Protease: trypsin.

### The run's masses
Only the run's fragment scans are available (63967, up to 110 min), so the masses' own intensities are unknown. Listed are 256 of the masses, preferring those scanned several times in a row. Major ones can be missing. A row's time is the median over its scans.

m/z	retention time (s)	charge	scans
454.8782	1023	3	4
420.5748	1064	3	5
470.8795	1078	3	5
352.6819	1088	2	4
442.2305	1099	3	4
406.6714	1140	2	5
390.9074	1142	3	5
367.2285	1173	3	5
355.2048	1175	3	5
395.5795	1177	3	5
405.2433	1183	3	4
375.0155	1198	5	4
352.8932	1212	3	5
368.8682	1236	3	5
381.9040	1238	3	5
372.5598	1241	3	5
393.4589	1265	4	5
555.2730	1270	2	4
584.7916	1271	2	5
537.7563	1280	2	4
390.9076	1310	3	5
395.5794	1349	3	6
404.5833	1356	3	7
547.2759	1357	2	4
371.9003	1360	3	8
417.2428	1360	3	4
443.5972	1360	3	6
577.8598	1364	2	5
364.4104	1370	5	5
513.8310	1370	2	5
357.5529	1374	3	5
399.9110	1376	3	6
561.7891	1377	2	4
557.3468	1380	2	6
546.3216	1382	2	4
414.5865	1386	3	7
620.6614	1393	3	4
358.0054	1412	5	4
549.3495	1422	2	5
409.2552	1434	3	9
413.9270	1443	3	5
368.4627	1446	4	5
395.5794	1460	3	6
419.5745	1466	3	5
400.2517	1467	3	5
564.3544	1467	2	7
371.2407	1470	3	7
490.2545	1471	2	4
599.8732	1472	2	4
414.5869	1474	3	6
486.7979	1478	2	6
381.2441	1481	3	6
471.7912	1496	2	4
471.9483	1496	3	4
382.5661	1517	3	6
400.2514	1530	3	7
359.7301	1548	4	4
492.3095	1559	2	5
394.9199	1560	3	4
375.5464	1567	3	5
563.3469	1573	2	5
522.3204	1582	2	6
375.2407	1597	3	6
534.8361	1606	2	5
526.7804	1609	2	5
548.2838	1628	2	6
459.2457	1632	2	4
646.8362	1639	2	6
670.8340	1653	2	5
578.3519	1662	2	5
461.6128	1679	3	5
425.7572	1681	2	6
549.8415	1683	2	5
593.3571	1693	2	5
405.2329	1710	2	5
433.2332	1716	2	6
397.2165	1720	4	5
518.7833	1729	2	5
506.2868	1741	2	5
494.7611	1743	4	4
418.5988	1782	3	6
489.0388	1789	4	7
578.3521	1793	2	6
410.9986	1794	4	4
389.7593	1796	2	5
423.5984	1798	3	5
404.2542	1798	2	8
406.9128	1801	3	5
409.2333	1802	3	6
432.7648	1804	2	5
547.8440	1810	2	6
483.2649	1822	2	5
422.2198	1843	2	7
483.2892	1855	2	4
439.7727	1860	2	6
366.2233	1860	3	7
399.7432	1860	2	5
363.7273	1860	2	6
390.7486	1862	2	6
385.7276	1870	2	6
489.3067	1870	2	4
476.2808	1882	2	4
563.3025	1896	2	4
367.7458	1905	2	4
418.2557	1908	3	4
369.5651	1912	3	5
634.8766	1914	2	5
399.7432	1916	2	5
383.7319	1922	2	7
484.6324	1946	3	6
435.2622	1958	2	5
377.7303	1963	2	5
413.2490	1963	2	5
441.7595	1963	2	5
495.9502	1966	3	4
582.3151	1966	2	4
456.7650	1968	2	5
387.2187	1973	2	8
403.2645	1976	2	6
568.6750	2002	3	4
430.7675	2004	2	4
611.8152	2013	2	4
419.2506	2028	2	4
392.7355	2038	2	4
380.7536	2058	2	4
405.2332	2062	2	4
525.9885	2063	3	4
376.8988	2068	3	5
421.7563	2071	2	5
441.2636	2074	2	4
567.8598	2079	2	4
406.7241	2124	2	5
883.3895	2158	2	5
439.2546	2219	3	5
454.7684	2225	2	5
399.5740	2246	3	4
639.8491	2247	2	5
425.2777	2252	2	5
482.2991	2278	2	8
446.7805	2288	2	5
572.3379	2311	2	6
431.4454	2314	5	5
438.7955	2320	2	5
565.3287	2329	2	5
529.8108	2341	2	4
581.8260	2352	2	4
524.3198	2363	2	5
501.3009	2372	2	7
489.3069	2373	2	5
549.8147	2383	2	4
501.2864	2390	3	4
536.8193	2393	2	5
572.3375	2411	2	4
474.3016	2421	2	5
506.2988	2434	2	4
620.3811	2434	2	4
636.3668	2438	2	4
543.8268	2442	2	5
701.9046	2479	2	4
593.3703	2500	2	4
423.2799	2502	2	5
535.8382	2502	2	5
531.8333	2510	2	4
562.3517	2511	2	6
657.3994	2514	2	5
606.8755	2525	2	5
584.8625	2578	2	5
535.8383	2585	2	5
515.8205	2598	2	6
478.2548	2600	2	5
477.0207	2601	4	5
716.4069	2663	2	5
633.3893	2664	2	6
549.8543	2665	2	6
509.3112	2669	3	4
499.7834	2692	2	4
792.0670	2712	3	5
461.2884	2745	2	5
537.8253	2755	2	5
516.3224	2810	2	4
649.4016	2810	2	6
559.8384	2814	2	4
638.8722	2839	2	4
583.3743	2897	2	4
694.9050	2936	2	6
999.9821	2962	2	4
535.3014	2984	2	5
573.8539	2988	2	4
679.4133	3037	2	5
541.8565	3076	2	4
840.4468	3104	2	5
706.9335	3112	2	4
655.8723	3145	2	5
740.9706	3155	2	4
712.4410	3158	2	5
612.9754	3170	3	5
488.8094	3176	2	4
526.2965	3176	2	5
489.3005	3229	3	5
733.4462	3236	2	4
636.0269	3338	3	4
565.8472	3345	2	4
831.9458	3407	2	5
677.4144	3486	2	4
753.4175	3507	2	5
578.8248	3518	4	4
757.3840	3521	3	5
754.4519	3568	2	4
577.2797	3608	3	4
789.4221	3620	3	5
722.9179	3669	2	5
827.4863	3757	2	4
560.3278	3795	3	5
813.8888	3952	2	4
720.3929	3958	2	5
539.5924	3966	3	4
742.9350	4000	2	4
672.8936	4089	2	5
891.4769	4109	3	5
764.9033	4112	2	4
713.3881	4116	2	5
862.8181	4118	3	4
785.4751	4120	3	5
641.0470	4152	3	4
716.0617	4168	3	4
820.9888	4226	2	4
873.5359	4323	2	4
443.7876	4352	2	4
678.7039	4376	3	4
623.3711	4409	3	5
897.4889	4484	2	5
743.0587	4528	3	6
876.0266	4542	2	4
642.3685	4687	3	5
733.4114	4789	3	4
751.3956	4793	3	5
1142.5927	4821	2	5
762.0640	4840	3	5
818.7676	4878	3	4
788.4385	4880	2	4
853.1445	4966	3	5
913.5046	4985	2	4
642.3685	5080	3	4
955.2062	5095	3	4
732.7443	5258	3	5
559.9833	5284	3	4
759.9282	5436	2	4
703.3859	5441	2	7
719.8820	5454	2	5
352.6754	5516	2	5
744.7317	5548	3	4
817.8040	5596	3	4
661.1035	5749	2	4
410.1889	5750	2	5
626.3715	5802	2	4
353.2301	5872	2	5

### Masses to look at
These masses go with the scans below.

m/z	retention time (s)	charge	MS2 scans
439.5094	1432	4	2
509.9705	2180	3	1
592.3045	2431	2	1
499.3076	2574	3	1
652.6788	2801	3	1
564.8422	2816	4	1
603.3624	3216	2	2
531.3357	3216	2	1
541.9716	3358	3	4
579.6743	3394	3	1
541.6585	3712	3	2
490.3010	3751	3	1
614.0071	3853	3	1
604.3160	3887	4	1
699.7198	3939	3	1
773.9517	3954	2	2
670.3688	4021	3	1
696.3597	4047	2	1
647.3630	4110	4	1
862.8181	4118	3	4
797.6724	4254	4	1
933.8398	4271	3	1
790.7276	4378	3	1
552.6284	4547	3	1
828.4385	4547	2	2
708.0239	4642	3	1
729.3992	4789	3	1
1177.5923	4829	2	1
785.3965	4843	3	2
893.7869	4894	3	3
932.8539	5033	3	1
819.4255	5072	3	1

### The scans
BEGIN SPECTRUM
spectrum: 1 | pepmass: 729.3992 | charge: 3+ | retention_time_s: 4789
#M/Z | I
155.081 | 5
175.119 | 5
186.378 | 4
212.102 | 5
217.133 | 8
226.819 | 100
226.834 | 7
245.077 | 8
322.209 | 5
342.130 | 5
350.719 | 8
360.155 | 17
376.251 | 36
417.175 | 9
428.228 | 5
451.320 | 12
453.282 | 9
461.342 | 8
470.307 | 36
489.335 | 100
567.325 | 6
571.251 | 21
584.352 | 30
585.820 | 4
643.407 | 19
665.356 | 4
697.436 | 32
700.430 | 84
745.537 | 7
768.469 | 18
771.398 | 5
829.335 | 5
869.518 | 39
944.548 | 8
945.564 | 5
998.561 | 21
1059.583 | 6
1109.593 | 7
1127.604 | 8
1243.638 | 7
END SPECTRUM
Call: (tmtpro)-ALPGGPFDEETALNPVVR (0.99)
Peak assignments:
int PG: 155.081
y1+: 175.119
int NP: 212.102
int DE: 245.077
int PFD: 360.155
b1+: 376.251
int GPFD: 417.175
y4-NH3+: 453.282
a2+: 461.342
y4+: 470.307
b2+: 489.335
y5-NH3+: 567.325
int PGGPFD: 571.251
y5+: 584.352
b4+: 643.407
y6+: 697.436
b5+: 700.430
y7+: 768.469
y8+: 869.518
b7+: 944.548
y9+: 998.561
b8+: 1059.583
y10-H2O+: 1109.593
y10+: 1127.604

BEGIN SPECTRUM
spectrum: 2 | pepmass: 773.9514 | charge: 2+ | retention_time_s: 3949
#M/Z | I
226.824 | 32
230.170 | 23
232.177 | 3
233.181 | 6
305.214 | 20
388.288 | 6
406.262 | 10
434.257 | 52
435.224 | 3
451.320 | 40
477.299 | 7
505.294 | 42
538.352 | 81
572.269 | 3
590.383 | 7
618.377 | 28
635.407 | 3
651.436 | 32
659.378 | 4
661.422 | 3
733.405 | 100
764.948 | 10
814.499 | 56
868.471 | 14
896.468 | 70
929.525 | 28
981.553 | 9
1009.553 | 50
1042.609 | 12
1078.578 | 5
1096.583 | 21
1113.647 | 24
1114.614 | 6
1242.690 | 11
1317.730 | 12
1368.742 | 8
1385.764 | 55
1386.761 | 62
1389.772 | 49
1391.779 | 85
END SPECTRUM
Call: (tmtpro)-EALDYISK(tmtpro) (0.99)
Peak assignments:
whole tag: 305.214
a1+: 406.262
b1+: 434.257
y1+: 451.320
a2+: 477.299
b2+: 505.294
y2+: 538.352
a3+: 590.383
b3+: 618.377
y3+: 651.436
b4+: 733.405
prec-H2O++: 764.948
y4+: 814.499
a5+: 868.471
b5+: 896.468
y5+: 929.525
a6+: 981.553
b6+: 1009.553
y6+: 1042.609
b7-H2O+: 1078.578
b7+: 1096.583
y7+: 1113.647

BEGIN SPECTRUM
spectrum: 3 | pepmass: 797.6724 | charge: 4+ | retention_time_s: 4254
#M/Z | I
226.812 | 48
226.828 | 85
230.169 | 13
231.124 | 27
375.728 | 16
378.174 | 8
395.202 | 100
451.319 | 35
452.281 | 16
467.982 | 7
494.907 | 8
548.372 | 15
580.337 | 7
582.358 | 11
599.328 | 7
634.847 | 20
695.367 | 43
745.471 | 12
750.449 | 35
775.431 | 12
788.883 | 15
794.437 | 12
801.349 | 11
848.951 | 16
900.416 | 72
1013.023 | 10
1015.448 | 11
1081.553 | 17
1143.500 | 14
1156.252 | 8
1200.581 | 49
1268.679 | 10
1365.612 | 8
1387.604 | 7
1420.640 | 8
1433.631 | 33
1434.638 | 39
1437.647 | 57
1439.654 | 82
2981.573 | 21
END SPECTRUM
Call: (tmtpro)-AVTELNQHAPLAM(ox)VGDGINDAPAMK(tmtpro) (0.90)
Peak assignments:
y4++: 375.728
y1+: 451.319
a3+: 548.372
y2+: 582.358
b8++: 599.328
b9++: 634.847
y4+: 750.449
b12++: 775.431
b13++: 848.951
b17++: 1013.023
b9+: 1268.679
Probable second peptide in the scan: (tmtpro)-FQDVGSFDYGR/2 at m/z 797.89, with y3+ 395.202, b2+ 580.337, b3+ 695.367, b4+ 794.437, y7+ 801.349, y8+ 900.416, y9+ 1015.448, y10+ 1143.500, b8+ 1200.581

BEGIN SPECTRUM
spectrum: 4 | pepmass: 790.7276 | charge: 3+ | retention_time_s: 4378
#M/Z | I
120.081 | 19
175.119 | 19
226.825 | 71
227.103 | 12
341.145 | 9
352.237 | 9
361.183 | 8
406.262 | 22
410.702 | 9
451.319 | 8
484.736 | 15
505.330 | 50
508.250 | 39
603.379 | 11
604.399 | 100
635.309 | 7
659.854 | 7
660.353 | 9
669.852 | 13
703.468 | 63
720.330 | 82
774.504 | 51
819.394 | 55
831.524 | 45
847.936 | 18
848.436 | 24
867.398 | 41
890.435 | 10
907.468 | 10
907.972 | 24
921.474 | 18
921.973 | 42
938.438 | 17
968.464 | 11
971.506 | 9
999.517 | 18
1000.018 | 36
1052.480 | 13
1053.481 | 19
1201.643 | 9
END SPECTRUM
Call: (tmtpro)-TVVVAGPENM(ox)NAFPDFADR (0.99)
Peak assignments:
Imm-F: 120.081
y1+: 175.119
int PE: 227.103
int PEN: 341.145
y3+: 361.183
b1+: 406.262
b2+: 505.330
y4+: 508.250
b3+: 604.399
b4+: 703.468
y6+: 720.330
b5+: 774.504
b6+: 831.524
y7+: 867.398
y8+: 938.438
y9+: 1052.480

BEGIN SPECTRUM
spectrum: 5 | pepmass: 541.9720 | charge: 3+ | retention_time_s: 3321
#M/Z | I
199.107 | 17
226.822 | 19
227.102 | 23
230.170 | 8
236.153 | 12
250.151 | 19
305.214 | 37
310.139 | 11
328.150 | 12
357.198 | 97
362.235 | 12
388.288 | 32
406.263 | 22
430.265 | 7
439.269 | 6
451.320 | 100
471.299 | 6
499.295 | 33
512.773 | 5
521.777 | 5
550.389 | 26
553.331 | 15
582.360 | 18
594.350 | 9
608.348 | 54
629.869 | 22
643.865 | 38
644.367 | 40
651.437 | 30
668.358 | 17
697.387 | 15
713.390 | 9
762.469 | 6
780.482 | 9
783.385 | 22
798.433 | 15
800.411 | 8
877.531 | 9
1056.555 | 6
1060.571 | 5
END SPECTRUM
Call: (tmtpro)-GHVDLTDMK(tmtpro) (0.99)
Peak assignments:
b2++: 250.151
whole tag: 305.214
b4++: 357.198
b1+: 362.235
y1+: 451.320
a2+: 471.299
b2+: 499.295
b7-H2O++: 512.773
b7++: 521.777
y2+: 582.360
y3+: 697.387
b4+: 713.390
y4+: 798.433
Probable second peptide in the scan: (tmtpro)-TFDDK(tmtpro)APETVK(tmtpro)/4 at m/z 541.57, with y2+ 550.389, b2+ 553.331, y3+ 651.437, b3+ 668.358, y4+ 780.482, b4+ 783.385, y5+ 877.531

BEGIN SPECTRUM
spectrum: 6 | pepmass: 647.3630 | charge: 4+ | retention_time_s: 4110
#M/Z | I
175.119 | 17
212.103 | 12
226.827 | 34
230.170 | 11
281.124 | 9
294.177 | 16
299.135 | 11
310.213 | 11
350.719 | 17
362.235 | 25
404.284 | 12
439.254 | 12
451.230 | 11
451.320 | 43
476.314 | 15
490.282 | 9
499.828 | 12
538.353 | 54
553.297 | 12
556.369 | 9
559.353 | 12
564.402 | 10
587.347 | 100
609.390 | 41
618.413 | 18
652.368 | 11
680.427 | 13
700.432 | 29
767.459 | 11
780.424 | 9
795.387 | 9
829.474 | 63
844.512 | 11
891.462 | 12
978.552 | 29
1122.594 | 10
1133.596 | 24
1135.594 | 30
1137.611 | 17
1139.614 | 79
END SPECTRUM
Call: (tmtpro)-GPQIEPVLENVQPNSAASK(tmtpro) (0.99)
Peak assignments:
int PN: 212.103
int PNS-H2O: 281.124
int PNS: 299.135
int PVL: 310.213
b1+: 362.235
int IEPV: 439.254
y1+: 451.320
y2+: 538.353
int PVLEN: 553.297
a3+: 559.353
b3+: 587.347
y3+: 609.390
int PVLENV: 652.368
y4+: 680.427
b4+: 700.432
y5+: 767.459
b5+: 829.474
y7+: 978.552

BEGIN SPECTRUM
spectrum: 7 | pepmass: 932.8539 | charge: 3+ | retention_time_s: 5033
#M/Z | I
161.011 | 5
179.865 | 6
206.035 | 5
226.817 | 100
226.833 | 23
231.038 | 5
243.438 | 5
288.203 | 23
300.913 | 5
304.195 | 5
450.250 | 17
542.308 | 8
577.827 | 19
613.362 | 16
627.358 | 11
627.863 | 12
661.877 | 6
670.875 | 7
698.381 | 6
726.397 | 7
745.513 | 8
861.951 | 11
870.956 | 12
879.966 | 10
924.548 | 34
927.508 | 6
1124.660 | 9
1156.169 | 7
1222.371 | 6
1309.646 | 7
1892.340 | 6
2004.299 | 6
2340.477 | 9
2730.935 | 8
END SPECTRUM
Call: (tmtpro)-RPPEDAIAVSETTSLPTLPLDLR via the M+1 peak (0.90)
Peak assignments:
y2+: 288.203
b5++: 450.250
b7++: 542.308
b8++: 577.827
y5+: 613.362
b9++: 627.358
b9++ 13C: 627.863
b10-H2O++: 661.877
b10++: 670.875
b11-H2O++: 726.397
b14-H2O++: 870.956
b14++: 879.966
y8+: 924.548
b15-H2O++: 927.508
y10+: 1124.660

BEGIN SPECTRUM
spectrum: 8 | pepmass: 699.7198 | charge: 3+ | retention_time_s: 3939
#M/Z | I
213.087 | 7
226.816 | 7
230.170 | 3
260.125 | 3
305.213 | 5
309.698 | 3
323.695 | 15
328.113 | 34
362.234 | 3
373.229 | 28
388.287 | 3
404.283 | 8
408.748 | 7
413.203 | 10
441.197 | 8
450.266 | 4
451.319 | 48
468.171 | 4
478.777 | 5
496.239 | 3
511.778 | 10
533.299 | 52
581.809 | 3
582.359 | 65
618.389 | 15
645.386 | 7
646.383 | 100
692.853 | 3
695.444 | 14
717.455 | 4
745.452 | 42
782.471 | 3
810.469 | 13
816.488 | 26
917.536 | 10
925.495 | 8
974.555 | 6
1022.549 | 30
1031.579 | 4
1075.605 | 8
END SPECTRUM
Call: (tmtpro)-GGNIVATGTPDDIMK(tmtpro) (0.99)
Peak assignments:
int PD: 213.087
int TGT: 260.125
whole tag: 305.213
int PDD: 328.113
b1+: 362.234
int PDDI: 441.197
y1+: 451.319
y6++: 511.778
b3+: 533.299
y8-H2O++: 581.809
y2+: 582.359
a4+: 618.389
b4+: 646.383
y3+: 695.444
a5+: 717.455
b5+: 745.452
y4+: 810.469
b6+: 816.488
b7+: 917.536
y5+: 925.495
b8+: 974.555
y6+: 1022.549
b9+: 1075.605

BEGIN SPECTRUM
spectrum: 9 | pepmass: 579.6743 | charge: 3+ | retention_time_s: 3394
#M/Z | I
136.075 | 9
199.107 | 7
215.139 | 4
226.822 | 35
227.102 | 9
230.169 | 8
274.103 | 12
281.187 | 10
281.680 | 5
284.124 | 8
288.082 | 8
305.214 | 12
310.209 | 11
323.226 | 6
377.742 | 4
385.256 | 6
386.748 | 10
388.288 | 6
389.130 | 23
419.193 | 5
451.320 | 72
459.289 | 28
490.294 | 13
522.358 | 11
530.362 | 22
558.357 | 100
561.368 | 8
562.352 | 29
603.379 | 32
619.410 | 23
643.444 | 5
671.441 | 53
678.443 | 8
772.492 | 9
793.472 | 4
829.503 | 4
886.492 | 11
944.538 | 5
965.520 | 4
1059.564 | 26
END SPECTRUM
Call: (tmtpro)-PGVITGDDVQK(tmtpro) (0.99)
Peak assignments:
int IT: 215.139
int TGD: 274.103
y2-NH3++: 281.680
int GDD: 288.082
whole tag: 305.214
int TGDD: 389.130
y1+: 451.320
b2+: 459.289
a3+: 530.362
b3+: 558.357
y2-H2O+: 561.368
y2-NH3+: 562.352
a4+: 643.444
b4+: 671.441
y3+: 678.443
b5+: 772.492
y4+: 793.472
b6+: 829.503
b7+: 944.538
y6+: 965.520
b8+: 1059.564

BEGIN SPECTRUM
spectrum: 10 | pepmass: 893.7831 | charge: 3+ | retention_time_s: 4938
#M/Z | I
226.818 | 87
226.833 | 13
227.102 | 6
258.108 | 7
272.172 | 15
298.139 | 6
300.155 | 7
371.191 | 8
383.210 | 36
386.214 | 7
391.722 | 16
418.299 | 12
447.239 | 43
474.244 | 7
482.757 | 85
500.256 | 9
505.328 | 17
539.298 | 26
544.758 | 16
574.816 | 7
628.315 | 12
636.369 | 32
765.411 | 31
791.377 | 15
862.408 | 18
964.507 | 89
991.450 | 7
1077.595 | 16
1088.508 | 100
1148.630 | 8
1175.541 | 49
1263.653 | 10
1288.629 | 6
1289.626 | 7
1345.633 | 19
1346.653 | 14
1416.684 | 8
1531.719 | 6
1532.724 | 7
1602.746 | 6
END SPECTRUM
Call: (tmtpro)-LSMEQAIADAGLSPEAYQNNPR (0.99)
Peak assignments:
int PE: 227.102
int EQ: 258.108
y2+: 272.172
int PEA: 298.139
int IAD: 300.155
int AIAD: 371.191
y3+: 386.214
b1+: 418.299
y4+: 500.256
b2+: 505.328
y9++: 544.758
y5+: 628.315
b3+: 636.369
b4+: 765.411
y6+: 791.377
y7+: 862.408
b6+: 964.507
y8+: 991.450
b7+: 1077.595
y9+: 1088.508
b8+: 1148.630
y10+: 1175.541
b9+: 1263.653
y11+: 1288.629
y11+ 13C: 1289.626
y13+: 1416.684
y14+: 1531.719
y14+ 13C: 1532.724
y15+: 1602.746

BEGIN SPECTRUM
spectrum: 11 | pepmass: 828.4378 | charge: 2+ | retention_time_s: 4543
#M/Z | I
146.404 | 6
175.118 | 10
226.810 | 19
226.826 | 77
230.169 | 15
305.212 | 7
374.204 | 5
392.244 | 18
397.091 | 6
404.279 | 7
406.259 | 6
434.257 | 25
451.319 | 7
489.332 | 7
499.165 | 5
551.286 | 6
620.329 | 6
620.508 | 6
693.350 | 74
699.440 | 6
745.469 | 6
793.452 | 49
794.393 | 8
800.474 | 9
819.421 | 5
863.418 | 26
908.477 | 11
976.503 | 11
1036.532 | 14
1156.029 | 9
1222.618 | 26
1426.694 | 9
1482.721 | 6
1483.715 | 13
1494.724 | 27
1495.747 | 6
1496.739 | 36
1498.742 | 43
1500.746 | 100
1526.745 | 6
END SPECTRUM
Call: (tmtpro)-EWQDIYTQLR (0.99)
Peak assignments:
y1+: 175.118
whole tag: 305.212
a1+: 406.259
b1+: 434.257
b2+: 620.329
y6+: 793.452
prec-H2O++: 819.421
b4+: 863.418
y7+: 908.477
b5+: 976.503
y8+: 1036.532
y9+: 1222.618

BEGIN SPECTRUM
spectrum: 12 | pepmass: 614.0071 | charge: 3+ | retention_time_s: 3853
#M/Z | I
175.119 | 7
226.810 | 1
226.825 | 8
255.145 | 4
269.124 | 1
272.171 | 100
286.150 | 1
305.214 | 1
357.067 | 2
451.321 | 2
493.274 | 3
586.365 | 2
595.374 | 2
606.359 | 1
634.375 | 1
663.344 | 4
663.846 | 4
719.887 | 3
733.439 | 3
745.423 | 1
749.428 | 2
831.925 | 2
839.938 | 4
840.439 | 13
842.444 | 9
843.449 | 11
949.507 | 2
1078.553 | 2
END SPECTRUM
Call: (tmtpro)-GMIREEAYALVQR (0.90)
Peak assignments:
y1+: 175.119
y2-NH3+: 286.150
whole tag: 305.214
b2+: 493.274
y5+: 586.365
b3+: 606.359
b9++: 663.344
b9++ 13C: 663.846
b10++: 719.887
y6+: 749.428
y8+: 949.507
y9+: 1078.553

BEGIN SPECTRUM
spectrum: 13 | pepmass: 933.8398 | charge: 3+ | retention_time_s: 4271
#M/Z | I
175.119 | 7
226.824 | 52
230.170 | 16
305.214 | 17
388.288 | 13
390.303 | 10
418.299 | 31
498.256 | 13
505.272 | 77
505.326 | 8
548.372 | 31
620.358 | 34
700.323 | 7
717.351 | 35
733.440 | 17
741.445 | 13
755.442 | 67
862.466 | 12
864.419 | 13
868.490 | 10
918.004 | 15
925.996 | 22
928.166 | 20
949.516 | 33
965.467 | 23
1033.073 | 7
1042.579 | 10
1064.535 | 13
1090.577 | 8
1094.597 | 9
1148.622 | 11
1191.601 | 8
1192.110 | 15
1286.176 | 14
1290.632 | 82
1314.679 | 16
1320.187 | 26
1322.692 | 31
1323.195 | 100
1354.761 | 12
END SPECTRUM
Call: (tmtpro)-ISDLTDQK(tmtpro)PEVTFPDTQTR (0.99)
Peak assignments:
y1+: 175.119
whole tag: 305.214
a1+: 390.303
b1+: 418.299
y4+: 505.272
b2+: 505.326
b3+: 620.358
y6-NH3+: 700.323
y6+: 717.351
b4+: 733.440
b8++: 755.442
y7+: 864.419
b10++: 868.490
y13++: 925.996
prec-NH3+++: 928.166
b6+: 949.516
y8+: 965.467
b13-H2O++: 1033.073
y9+: 1064.535
y16++: 1090.577
y18++: 1191.601
y18++ 13C: 1192.110
y11+: 1290.632

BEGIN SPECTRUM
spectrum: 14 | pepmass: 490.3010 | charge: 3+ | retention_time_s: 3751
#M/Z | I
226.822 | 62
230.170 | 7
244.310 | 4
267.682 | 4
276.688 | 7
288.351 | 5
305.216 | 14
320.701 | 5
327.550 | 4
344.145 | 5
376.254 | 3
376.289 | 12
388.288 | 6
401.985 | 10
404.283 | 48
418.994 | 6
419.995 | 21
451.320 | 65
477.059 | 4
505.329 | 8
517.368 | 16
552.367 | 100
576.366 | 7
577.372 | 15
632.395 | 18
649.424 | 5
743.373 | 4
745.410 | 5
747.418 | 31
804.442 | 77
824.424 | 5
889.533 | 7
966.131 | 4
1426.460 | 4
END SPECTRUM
Call: (tmtpro)-VLDDGITK(tmtpro) (0.99)
Peak assignments:
y2-H2O++: 267.682
y2++: 276.688
whole tag: 305.216
int LDD: 344.145
a1+: 376.289
b1+: 404.283
y1+: 451.320
b2+: 517.368
y2+: 552.367
b3+: 632.395
b4+: 747.418
b5+: 804.442

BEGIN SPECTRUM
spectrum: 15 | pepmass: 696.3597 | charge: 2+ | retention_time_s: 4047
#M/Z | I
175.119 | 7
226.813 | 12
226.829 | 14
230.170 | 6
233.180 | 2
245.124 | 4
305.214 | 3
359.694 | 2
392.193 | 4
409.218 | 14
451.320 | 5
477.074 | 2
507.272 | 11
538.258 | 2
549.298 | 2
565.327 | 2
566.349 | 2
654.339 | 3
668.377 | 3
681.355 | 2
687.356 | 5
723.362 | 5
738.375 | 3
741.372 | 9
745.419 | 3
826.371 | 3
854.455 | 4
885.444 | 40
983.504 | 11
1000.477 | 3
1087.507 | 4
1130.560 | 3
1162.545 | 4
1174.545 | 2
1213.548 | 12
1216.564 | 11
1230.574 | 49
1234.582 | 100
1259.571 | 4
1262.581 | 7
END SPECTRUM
Call: (tmtpro)-SDFSLEFSR (0.99)
Peak assignments:
y1+: 175.119
y2-NH3+: 245.124
whole tag: 305.214
y3-NH3+: 392.193
y3+: 409.218
b2+: 507.272
y4+: 538.258
b3+: 654.339
prec-H2O++: 687.356
b4-H2O+: 723.362
y6+: 738.375
b4+: 741.372
b5+: 854.455
y7+: 885.444
b6+: 983.504
y8+: 1000.477
b7+: 1130.560

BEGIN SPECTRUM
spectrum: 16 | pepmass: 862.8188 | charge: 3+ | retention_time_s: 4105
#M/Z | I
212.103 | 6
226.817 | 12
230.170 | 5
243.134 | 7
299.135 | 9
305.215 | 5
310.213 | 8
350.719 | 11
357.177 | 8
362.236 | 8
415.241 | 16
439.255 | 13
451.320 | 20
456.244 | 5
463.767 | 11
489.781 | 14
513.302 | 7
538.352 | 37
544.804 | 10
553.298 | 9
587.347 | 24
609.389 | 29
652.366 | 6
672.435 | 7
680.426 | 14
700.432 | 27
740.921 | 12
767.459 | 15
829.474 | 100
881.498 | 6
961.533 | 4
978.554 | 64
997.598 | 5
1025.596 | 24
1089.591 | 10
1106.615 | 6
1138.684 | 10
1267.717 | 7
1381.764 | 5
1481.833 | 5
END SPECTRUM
Same neutral mass as scan 6, at another charge and at about the same time. Recurring here: scan 6's b4+, b5+, y1+, y2+, y3+, y4+, y5+ and y7+.
Call: (tmtpro)-GPQIEPVLENVQPNSAASK(tmtpro) (0.99)
Peak assignments:
int PN: 212.103
int IE: 243.134
int PNS: 299.135
whole tag: 305.215
int PVL: 310.213
int LEN: 357.177
b1+: 362.236
int IEPV: 439.255
y1+: 451.320
int VLEN: 456.244
y7++: 489.781
y2+: 538.352
y8-H2O++: 544.804
int PVLEN: 553.298
b3+: 587.347
y3+: 609.389
int PVLENV: 652.366
a4+: 672.435
y4+: 680.426
b4+: 700.432
y5+: 767.459
b5+: 829.474
y6+: 881.498
y7-NH3+: 961.533
y7+: 978.554
a7+: 997.598
b7+: 1025.596
y8-NH3+: 1089.591
y8+: 1106.615
b8+: 1138.684
b9+: 1267.717
b10+: 1381.764

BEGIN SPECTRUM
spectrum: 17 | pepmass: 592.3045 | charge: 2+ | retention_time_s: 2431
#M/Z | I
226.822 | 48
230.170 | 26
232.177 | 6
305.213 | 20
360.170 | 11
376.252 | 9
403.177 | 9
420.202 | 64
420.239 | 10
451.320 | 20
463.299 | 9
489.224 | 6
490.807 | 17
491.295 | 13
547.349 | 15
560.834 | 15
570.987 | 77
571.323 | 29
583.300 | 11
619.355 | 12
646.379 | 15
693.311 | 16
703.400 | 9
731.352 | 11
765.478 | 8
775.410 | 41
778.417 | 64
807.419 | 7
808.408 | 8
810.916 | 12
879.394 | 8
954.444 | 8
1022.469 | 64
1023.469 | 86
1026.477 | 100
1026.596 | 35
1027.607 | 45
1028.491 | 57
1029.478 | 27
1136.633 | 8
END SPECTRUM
Call: (tmtpro)-WGATSSDR (0.90)
Peak assignments:
whole tag: 305.213
a1+: 463.299
b1+: 491.295
prec-H2O++: 583.300
b3+: 619.355
y7+: 693.311
b5+: 807.419

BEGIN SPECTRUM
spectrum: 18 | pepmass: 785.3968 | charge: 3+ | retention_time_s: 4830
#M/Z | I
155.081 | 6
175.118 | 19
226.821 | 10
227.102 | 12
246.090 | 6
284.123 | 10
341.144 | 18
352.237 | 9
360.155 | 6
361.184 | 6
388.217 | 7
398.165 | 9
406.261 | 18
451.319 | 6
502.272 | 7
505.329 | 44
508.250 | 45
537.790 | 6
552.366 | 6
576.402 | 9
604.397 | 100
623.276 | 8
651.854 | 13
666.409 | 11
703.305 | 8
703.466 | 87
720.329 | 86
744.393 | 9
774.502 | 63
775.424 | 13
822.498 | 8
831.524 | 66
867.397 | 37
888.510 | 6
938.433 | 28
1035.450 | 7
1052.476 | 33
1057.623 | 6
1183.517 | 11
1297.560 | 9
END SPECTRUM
Compared with scan 4, the neutral mass is about 15.99 Da lighter. Recurring here: that scan's b6+, y1+, y3+, y4+, y6+, y7+, y8+ and y9+.
Call: (tmtpro)-TVVVAGPENMNAFPDFADR (0.99)
Peak assignments:
int GP: 155.081
y1+: 175.118
int PE: 227.102
int NM: 246.090
int GPE: 284.123
int PEN: 341.144
int FPD: 360.155
y3+: 361.184
int GPEN: 398.165
b1+: 406.261
b2+: 505.329
y4+: 508.250
a3+: 576.402
b3+: 604.397
y5+: 623.276
y6-NH3+: 703.305
b4+: 703.466
y6+: 720.329
b5+: 774.502
b6+: 831.524
y7+: 867.397
y8+: 938.433
y9-NH3+: 1035.450
y9+: 1052.476
b8+: 1057.623
y10+: 1183.517
y11+: 1297.560
Probable second peptide in the scan: (tmtpro)-VNEQIDALDVMGVNTK(tmtpro)/3 at m/z 785.43, with y1+ 451.319, y2+ 552.366, y3+ 666.409, b4+ 775.424, y5+ 822.498, b5+ 888.510

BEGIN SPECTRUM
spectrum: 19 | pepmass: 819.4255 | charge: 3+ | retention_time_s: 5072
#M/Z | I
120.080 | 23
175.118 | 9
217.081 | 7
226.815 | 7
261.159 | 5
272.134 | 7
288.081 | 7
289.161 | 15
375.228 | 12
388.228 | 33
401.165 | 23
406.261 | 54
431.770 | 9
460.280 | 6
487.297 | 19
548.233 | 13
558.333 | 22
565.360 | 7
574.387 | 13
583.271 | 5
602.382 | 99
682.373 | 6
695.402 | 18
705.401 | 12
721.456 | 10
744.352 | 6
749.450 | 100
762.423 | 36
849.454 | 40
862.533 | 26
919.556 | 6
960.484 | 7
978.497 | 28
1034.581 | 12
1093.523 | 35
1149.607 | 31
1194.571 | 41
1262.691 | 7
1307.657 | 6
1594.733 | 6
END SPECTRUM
Call: (tmtpro)-TPVFLGDDLTDESGFAVVNR (0.99)
Peak assignments:
Imm-F: 120.080
y1+: 175.118
int TD: 217.081
int FL: 261.159
y2-NH3+: 272.134
int GDD: 288.081
y2+: 289.161
y3+: 388.228
int LGDD: 401.165
b1+: 406.261
y4+: 487.297
y5+: 558.333
a3+: 574.387
b3+: 602.382
y6+: 705.401
a4+: 721.456
b4+: 749.450
y7+: 762.423
y8+: 849.454
b5+: 862.533
b6+: 919.556
y9-H2O+: 960.484
y9+: 978.497
b7+: 1034.581
y10+: 1093.523
b8+: 1149.607
y11+: 1194.571
b9+: 1262.691
y12+: 1307.657
y15+: 1594.733

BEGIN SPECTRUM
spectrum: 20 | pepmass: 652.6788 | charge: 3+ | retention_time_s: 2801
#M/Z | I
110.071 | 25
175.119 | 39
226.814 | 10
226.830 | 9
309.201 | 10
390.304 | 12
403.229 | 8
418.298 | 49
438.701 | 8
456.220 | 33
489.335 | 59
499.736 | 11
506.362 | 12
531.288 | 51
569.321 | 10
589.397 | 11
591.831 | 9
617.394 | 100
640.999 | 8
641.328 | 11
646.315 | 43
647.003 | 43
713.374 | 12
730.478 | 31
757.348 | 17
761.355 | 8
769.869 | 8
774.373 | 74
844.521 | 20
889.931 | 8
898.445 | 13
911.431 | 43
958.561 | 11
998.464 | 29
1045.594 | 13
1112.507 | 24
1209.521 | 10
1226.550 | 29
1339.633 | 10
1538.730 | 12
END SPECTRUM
Call: (tmtpro)-IAQLNNSHQDQLDR (0.99)
Peak assignments:
Imm-H: 110.071
y1+: 175.119
a1+: 390.304
y3+: 403.229
b1+: 418.298
y7++: 456.220
b2+: 489.335
y8++: 499.736
y4+: 531.288
a3+: 589.397
b8++: 591.831
b3+: 617.394
y5+: 646.315
prec-NH3+++: 647.003
b10++: 713.374
b4+: 730.478
y6-NH3+: 757.348
y13-NH3++: 761.355
y13++: 769.869
y6+: 774.373
b5+: 844.521
y7+: 911.431
b6+: 958.561
y8+: 998.464
b7+: 1045.594
y9+: 1112.507
y10-NH3+: 1209.521
y10+: 1226.550
y11+: 1339.633
y13+: 1538.730

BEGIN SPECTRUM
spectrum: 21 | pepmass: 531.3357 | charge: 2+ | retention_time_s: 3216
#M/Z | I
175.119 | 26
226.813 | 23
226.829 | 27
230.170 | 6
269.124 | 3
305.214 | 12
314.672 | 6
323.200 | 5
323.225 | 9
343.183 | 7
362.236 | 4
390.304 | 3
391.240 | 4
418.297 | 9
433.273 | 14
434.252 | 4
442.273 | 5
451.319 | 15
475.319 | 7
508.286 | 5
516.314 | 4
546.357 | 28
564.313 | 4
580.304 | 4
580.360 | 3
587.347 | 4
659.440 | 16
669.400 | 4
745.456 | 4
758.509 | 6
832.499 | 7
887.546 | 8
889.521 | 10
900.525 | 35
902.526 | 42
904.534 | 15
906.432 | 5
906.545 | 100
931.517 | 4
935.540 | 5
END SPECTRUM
Call: (tmtpro)-GIAIVER (0.95)
Peak assignments:
y1+: 175.119
whole tag: 305.214
b1+: 362.236
b2+: 475.319
y4+: 516.314
b3+: 546.357
y5+: 587.347
b4+: 659.440
b5+: 758.509
b6+: 887.546

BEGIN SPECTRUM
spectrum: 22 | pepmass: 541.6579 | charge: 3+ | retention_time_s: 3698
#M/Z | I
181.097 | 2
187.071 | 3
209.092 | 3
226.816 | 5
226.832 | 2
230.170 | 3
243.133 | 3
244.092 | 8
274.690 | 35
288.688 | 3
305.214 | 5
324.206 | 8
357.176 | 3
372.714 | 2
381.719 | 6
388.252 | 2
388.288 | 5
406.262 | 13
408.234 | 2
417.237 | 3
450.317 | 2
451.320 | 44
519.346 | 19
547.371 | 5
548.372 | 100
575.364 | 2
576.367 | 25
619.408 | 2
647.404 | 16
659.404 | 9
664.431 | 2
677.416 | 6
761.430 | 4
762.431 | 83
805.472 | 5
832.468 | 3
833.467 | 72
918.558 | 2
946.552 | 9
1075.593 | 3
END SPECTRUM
Call: (tmtpro)-TLGADALEPK(tmtpro) (0.99)
Peak assignments:
int AD: 187.071
int LE: 243.133
int GAD: 244.092
y2++: 274.690
whole tag: 305.214
int LGAD: 357.176
b1+: 406.262
y1+: 451.320
b2+: 519.346
y2+: 548.372
b3+: 576.367
a4+: 619.408
b4+: 647.404
y3-H2O+: 659.404
y3+: 677.416
b5+: 762.431
a6+: 805.472
b6+: 833.467
a7+: 918.558
b7+: 946.552
b8+: 1075.593

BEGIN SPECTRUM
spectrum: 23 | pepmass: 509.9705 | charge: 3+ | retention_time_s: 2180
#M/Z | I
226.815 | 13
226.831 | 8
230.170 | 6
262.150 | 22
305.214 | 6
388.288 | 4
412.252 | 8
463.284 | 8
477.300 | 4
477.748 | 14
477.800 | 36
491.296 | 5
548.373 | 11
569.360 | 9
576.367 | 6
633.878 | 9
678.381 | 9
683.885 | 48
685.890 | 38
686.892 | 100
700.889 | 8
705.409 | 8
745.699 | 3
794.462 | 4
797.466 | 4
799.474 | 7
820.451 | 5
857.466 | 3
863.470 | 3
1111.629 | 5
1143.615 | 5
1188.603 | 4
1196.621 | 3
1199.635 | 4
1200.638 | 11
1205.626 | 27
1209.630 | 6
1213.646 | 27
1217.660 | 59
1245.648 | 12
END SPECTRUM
Call: (tmtpro)-GTLEK(tmtpro)ESR (0.90)
Peak assignments:
y2+: 262.150
whole tag: 305.214
y4++: 412.252
b2+: 463.284
a3+: 548.373
b5++: 569.360
b3+: 576.367
b6++: 633.878
b4+: 705.409

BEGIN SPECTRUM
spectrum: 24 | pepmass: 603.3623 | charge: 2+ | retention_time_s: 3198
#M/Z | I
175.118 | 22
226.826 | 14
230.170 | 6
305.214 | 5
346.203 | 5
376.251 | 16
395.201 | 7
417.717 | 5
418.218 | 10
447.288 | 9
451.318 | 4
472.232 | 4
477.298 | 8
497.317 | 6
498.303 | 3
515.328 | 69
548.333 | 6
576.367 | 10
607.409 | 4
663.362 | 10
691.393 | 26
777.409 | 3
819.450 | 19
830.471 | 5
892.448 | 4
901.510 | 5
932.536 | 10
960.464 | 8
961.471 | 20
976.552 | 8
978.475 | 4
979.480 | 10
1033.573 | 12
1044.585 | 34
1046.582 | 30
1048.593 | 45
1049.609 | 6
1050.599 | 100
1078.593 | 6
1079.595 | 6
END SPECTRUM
Call: (tmtpro)-ATVN(deam)QLVR (0.99)
Peak assignments:
y1+: 175.118
whole tag: 305.214
b1+: 376.251
b2+: 477.298
y4-H2O+: 497.317
y4-NH3+: 498.303
y4+: 515.328
b3+: 576.367
b4+: 691.393
b5+: 819.450
y7+: 830.471
b6+: 932.536

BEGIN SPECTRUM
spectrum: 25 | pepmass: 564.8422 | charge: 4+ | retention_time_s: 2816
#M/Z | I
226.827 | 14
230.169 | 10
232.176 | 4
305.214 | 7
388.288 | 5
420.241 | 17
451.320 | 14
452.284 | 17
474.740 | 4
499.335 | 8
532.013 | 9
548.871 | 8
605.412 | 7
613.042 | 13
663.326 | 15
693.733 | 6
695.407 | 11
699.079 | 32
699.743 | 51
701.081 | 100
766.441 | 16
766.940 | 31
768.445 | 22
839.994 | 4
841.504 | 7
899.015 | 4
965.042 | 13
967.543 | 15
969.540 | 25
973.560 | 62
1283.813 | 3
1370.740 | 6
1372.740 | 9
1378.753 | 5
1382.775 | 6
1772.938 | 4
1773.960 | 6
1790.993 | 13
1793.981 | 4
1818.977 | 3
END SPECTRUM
Call: (tmtpro)-DQDREVLVNK(tmtpro)K(tmtpro) (0.99)
Peak assignments:
whole tag: 305.214
b1+: 420.241
y1+: 451.320
b5++: 474.740
y3++: 499.335
y8+++: 532.013
y4++: 548.871
y5++: 605.412
y10+++: 613.042
b3+: 663.326

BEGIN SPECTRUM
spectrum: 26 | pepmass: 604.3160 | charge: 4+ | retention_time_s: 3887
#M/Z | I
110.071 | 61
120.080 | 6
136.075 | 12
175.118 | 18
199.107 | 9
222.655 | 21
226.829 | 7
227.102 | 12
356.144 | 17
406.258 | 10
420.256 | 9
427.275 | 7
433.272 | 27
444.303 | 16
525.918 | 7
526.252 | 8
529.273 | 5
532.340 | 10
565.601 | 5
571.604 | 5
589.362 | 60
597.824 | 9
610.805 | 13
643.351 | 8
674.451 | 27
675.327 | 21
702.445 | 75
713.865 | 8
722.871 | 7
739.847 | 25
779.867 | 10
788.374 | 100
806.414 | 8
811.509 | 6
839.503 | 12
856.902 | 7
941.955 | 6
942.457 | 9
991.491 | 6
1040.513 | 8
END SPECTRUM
Call: (tmtpro)-QVGLHPEEYSFYTDLRR (0.99)
Peak assignments:
Imm-H: 110.071
Imm-F: 120.080
Imm-Y: 136.075
y1+: 175.118
int PE-CO: 199.107
y3++: 222.655
int PE: 227.102
int PEE: 356.144
b5++: 420.256
y3-NH3+: 427.275
b1+: 433.272
y3+: 444.303
y12+++: 525.918
y12+++ 13C: 526.252
y8++: 529.273
b2+: 532.340
y13+++: 571.604
b3+: 589.362
b8++: 597.824
y9++: 610.805
y5-NH3+: 643.351
a4+: 674.451
y10++: 675.327
b4+: 702.445
b10-H2O++: 713.865
b10++: 722.871
y11++: 739.847
y12-NH3++: 779.867
y12++: 788.374
y6-NH3+: 806.414
a5+: 811.509
b5+: 839.503
y13++: 856.902
y15++: 941.955
y15++ 13C: 942.457
y16++: 991.491
y8-NH3+: 1040.513

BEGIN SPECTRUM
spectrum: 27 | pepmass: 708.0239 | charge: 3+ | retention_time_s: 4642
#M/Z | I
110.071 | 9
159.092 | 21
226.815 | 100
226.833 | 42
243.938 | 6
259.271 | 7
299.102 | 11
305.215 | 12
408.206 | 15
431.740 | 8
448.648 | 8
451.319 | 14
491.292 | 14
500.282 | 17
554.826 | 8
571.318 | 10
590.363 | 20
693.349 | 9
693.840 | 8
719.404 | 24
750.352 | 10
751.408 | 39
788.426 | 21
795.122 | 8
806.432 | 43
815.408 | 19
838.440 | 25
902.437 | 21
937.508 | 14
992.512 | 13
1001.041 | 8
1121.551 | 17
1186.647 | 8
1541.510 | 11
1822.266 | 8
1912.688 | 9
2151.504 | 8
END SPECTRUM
Call: (tmtpro)-WVESWEVSPM(ox)APVER (0.99)
Peak assignments:
Imm-W: 159.092
whole tag: 305.215
y7++: 408.206
b1+: 491.292
y4+: 500.282
y5+: 571.318
b2+: 590.363
b3+: 719.404
y7-CH4SO+: 751.408
b4-H2O+: 788.426
b4+: 806.432
y7+: 815.408
y8-CH4SO+: 838.440
y8+: 902.437
y9-CH4SO+: 937.508
b5+: 992.512
b6+: 1121.551

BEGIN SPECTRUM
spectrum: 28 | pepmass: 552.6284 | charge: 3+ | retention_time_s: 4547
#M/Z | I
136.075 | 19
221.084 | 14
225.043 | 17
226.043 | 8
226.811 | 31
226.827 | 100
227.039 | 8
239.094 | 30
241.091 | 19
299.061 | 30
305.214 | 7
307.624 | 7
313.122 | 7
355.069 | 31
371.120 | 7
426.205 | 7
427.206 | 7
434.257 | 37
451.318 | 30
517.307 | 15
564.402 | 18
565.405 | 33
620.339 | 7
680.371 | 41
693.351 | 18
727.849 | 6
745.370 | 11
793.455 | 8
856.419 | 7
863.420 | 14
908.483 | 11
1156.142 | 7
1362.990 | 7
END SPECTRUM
Same neutral mass as scan 11, in a different charge state and at about the same time. Recurring here: scan 11's b1+, b2+, b4+, y6+ and y7+.
Call: (tmtpro)-EWQDIYTQLR (0.99)
Peak assignments:
Imm-Y: 136.075
whole tag: 305.214
b1+: 434.257
y4+: 517.307
b2+: 620.339
y5+: 680.371
y6+: 793.455
b4+: 863.420
y7+: 908.483

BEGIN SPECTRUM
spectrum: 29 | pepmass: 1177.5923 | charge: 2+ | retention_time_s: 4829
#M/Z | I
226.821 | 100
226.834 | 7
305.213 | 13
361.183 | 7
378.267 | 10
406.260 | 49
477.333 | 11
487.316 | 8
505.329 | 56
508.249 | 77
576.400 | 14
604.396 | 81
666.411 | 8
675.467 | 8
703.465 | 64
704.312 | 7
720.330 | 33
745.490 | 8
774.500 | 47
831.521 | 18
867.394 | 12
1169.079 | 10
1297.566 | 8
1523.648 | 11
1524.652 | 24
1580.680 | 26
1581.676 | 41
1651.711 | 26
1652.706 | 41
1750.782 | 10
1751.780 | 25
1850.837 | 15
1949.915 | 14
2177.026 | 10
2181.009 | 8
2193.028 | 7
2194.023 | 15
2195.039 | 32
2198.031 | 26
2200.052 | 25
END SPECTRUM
The same neutral mass as scan 18, at another charge and at about the same time. Shared peaks include that scan's b4+, b5+, b6+, y3+, y4+, y6+, y7+ and y11+.
Call: (tmtpro)-TVVVAGPENMNAFPDFADR (0.99)
Peak assignments:
whole tag: 305.213
y3+: 361.183
a1+: 378.267
b1+: 406.260
a2+: 477.333
b2-H2O+: 487.316
b2+: 505.329
y4+: 508.249
a3+: 576.400
b3+: 604.396
a4+: 675.467
b4+: 703.465
y6+: 720.330
b5+: 774.500
b6+: 831.521
y7+: 867.394
prec-NH3++: 1169.079
y11+: 1297.566
y13+: 1523.648
y14+: 1580.680
y14+ 13C: 1581.676
y15+: 1651.711
y15+ 13C: 1652.706
y16+: 1750.782

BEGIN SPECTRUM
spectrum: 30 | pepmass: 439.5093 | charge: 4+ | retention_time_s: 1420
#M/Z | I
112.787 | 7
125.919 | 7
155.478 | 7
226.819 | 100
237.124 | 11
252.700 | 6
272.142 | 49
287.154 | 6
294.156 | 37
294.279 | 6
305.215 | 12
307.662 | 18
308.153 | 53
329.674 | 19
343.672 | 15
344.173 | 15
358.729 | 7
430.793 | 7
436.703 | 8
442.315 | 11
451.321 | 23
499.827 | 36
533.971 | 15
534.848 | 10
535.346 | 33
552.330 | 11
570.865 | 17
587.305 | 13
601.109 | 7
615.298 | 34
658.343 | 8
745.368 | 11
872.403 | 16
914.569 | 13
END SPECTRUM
Call: TYRGHAADK(tmtpro)K(tmtpro) (0.99)
Peak assignments:
a2+: 237.124
whole tag: 305.215
b5++: 308.153
b6++: 343.672
b8++: 436.703
y2++: 442.315
y1+: 451.321
y3++: 499.827
y4++: 535.346
y5++: 570.865
a5+: 587.305
b5+: 615.298
b8+: 872.403

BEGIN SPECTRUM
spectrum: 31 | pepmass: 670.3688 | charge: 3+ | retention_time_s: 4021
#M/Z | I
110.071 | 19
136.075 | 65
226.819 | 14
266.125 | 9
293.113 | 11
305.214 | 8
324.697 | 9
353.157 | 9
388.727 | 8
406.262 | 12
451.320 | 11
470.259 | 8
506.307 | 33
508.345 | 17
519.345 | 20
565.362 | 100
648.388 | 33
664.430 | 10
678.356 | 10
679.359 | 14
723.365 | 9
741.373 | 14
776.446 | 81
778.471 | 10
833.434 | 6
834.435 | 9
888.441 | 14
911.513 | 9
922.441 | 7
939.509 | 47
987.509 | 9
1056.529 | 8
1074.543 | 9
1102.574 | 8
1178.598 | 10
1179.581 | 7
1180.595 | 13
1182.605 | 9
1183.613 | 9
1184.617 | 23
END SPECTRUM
Call: (tmtpro)-TLEQYYENVGGK(tmtpro) (0.99)
Peak assignments:
Imm-Y: 136.075
int YE: 293.113
whole tag: 305.214
b1+: 406.262
y1+: 451.320
y2+: 508.345
b2+: 519.345
y3+: 565.362
b3+: 648.388
y4+: 664.430
b4+: 776.446
y5+: 778.471
a5+: 911.513
b5+: 939.509
b6+: 1102.574

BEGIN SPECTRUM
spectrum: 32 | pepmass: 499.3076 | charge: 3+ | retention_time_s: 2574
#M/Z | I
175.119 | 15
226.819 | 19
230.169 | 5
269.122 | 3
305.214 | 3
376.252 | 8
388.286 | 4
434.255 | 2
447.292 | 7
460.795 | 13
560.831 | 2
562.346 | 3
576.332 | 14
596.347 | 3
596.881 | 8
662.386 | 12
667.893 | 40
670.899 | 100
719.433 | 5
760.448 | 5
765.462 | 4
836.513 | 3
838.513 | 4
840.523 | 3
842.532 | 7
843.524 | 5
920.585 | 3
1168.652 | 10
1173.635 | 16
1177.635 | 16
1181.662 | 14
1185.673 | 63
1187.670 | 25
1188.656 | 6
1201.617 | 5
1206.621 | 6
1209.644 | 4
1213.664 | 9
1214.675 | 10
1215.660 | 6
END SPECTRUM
Call: (tmtpro)-AAEALK(tmtpro)ER (0.99)
Peak assignments:
y1+: 175.119
whole tag: 305.214
b1+: 376.252
b2+: 447.292
y5++: 460.795
y7++: 560.831
b3+: 576.332
b6++: 596.881
y3-NH3+: 719.433
b5+: 760.448
y5+: 920.585

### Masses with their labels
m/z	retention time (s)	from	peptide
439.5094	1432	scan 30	TYRGHAADK(tmtpro)K(tmtpro)
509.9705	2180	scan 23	(tmtpro)-GTLEK(tmtpro)ESR
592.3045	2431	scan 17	(tmtpro)-WGATSSDR
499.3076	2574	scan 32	(tmtpro)-AAEALK(tmtpro)ER
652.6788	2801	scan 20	(tmtpro)-IAQLNNSHQDQLDR
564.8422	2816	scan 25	(tmtpro)-DQDREVLVNK(tmtpro)K(tmtpro)
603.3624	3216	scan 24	(tmtpro)-ATVN(deam)QLVR
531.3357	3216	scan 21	(tmtpro)-GIAIVER
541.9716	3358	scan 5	(tmtpro)-GHVDLTDMK(tmtpro)
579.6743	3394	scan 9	(tmtpro)-PGVITGDDVQK(tmtpro)
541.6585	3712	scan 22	(tmtpro)-TLGADALEPK(tmtpro)
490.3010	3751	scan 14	(tmtpro)-VLDDGITK(tmtpro)
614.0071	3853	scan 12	(tmtpro)-GMIREEAYALVQR
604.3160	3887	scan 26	(tmtpro)-QVGLHPEEYSFYTDLRR
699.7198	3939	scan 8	(tmtpro)-GGNIVATGTPDDIMK(tmtpro)
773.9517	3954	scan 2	(tmtpro)-EALDYISK(tmtpro)
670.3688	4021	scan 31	(tmtpro)-TLEQYYENVGGK(tmtpro)
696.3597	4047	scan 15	(tmtpro)-SDFSLEFSR
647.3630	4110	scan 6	(tmtpro)-GPQIEPVLENVQPNSAASK(tmtpro)
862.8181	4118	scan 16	(tmtpro)-GPQIEPVLENVQPNSAASK(tmtpro)
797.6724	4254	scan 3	(tmtpro)-AVTELNQHAPLAM(ox)VGDGINDAPAMK(tmtpro)
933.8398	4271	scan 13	(tmtpro)-ISDLTDQK(tmtpro)PEVTFPDTQTR
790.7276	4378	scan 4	(tmtpro)-TVVVAGPENM(ox)NAFPDFADR
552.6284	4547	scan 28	(tmtpro)-EWQDIYTQLR
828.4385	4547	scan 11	(tmtpro)-EWQDIYTQLR
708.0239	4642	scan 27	(tmtpro)-WVESWEVSPM(ox)APVER
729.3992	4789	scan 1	(tmtpro)-ALPGGPFDEETALNPVVR
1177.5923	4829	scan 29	(tmtpro)-TVVVAGPENMNAFPDFADR
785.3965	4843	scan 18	(tmtpro)-TVVVAGPENMNAFPDFADR
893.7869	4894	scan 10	(tmtpro)-LSMEQAIADAGLSPEAYQNNPR
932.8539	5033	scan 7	(tmtpro)-RPPEDAIAVSETTSLPTLPLDLR via the M+1 peak
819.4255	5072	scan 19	(tmtpro)-TPVFLGDDLTDESGFAVVNR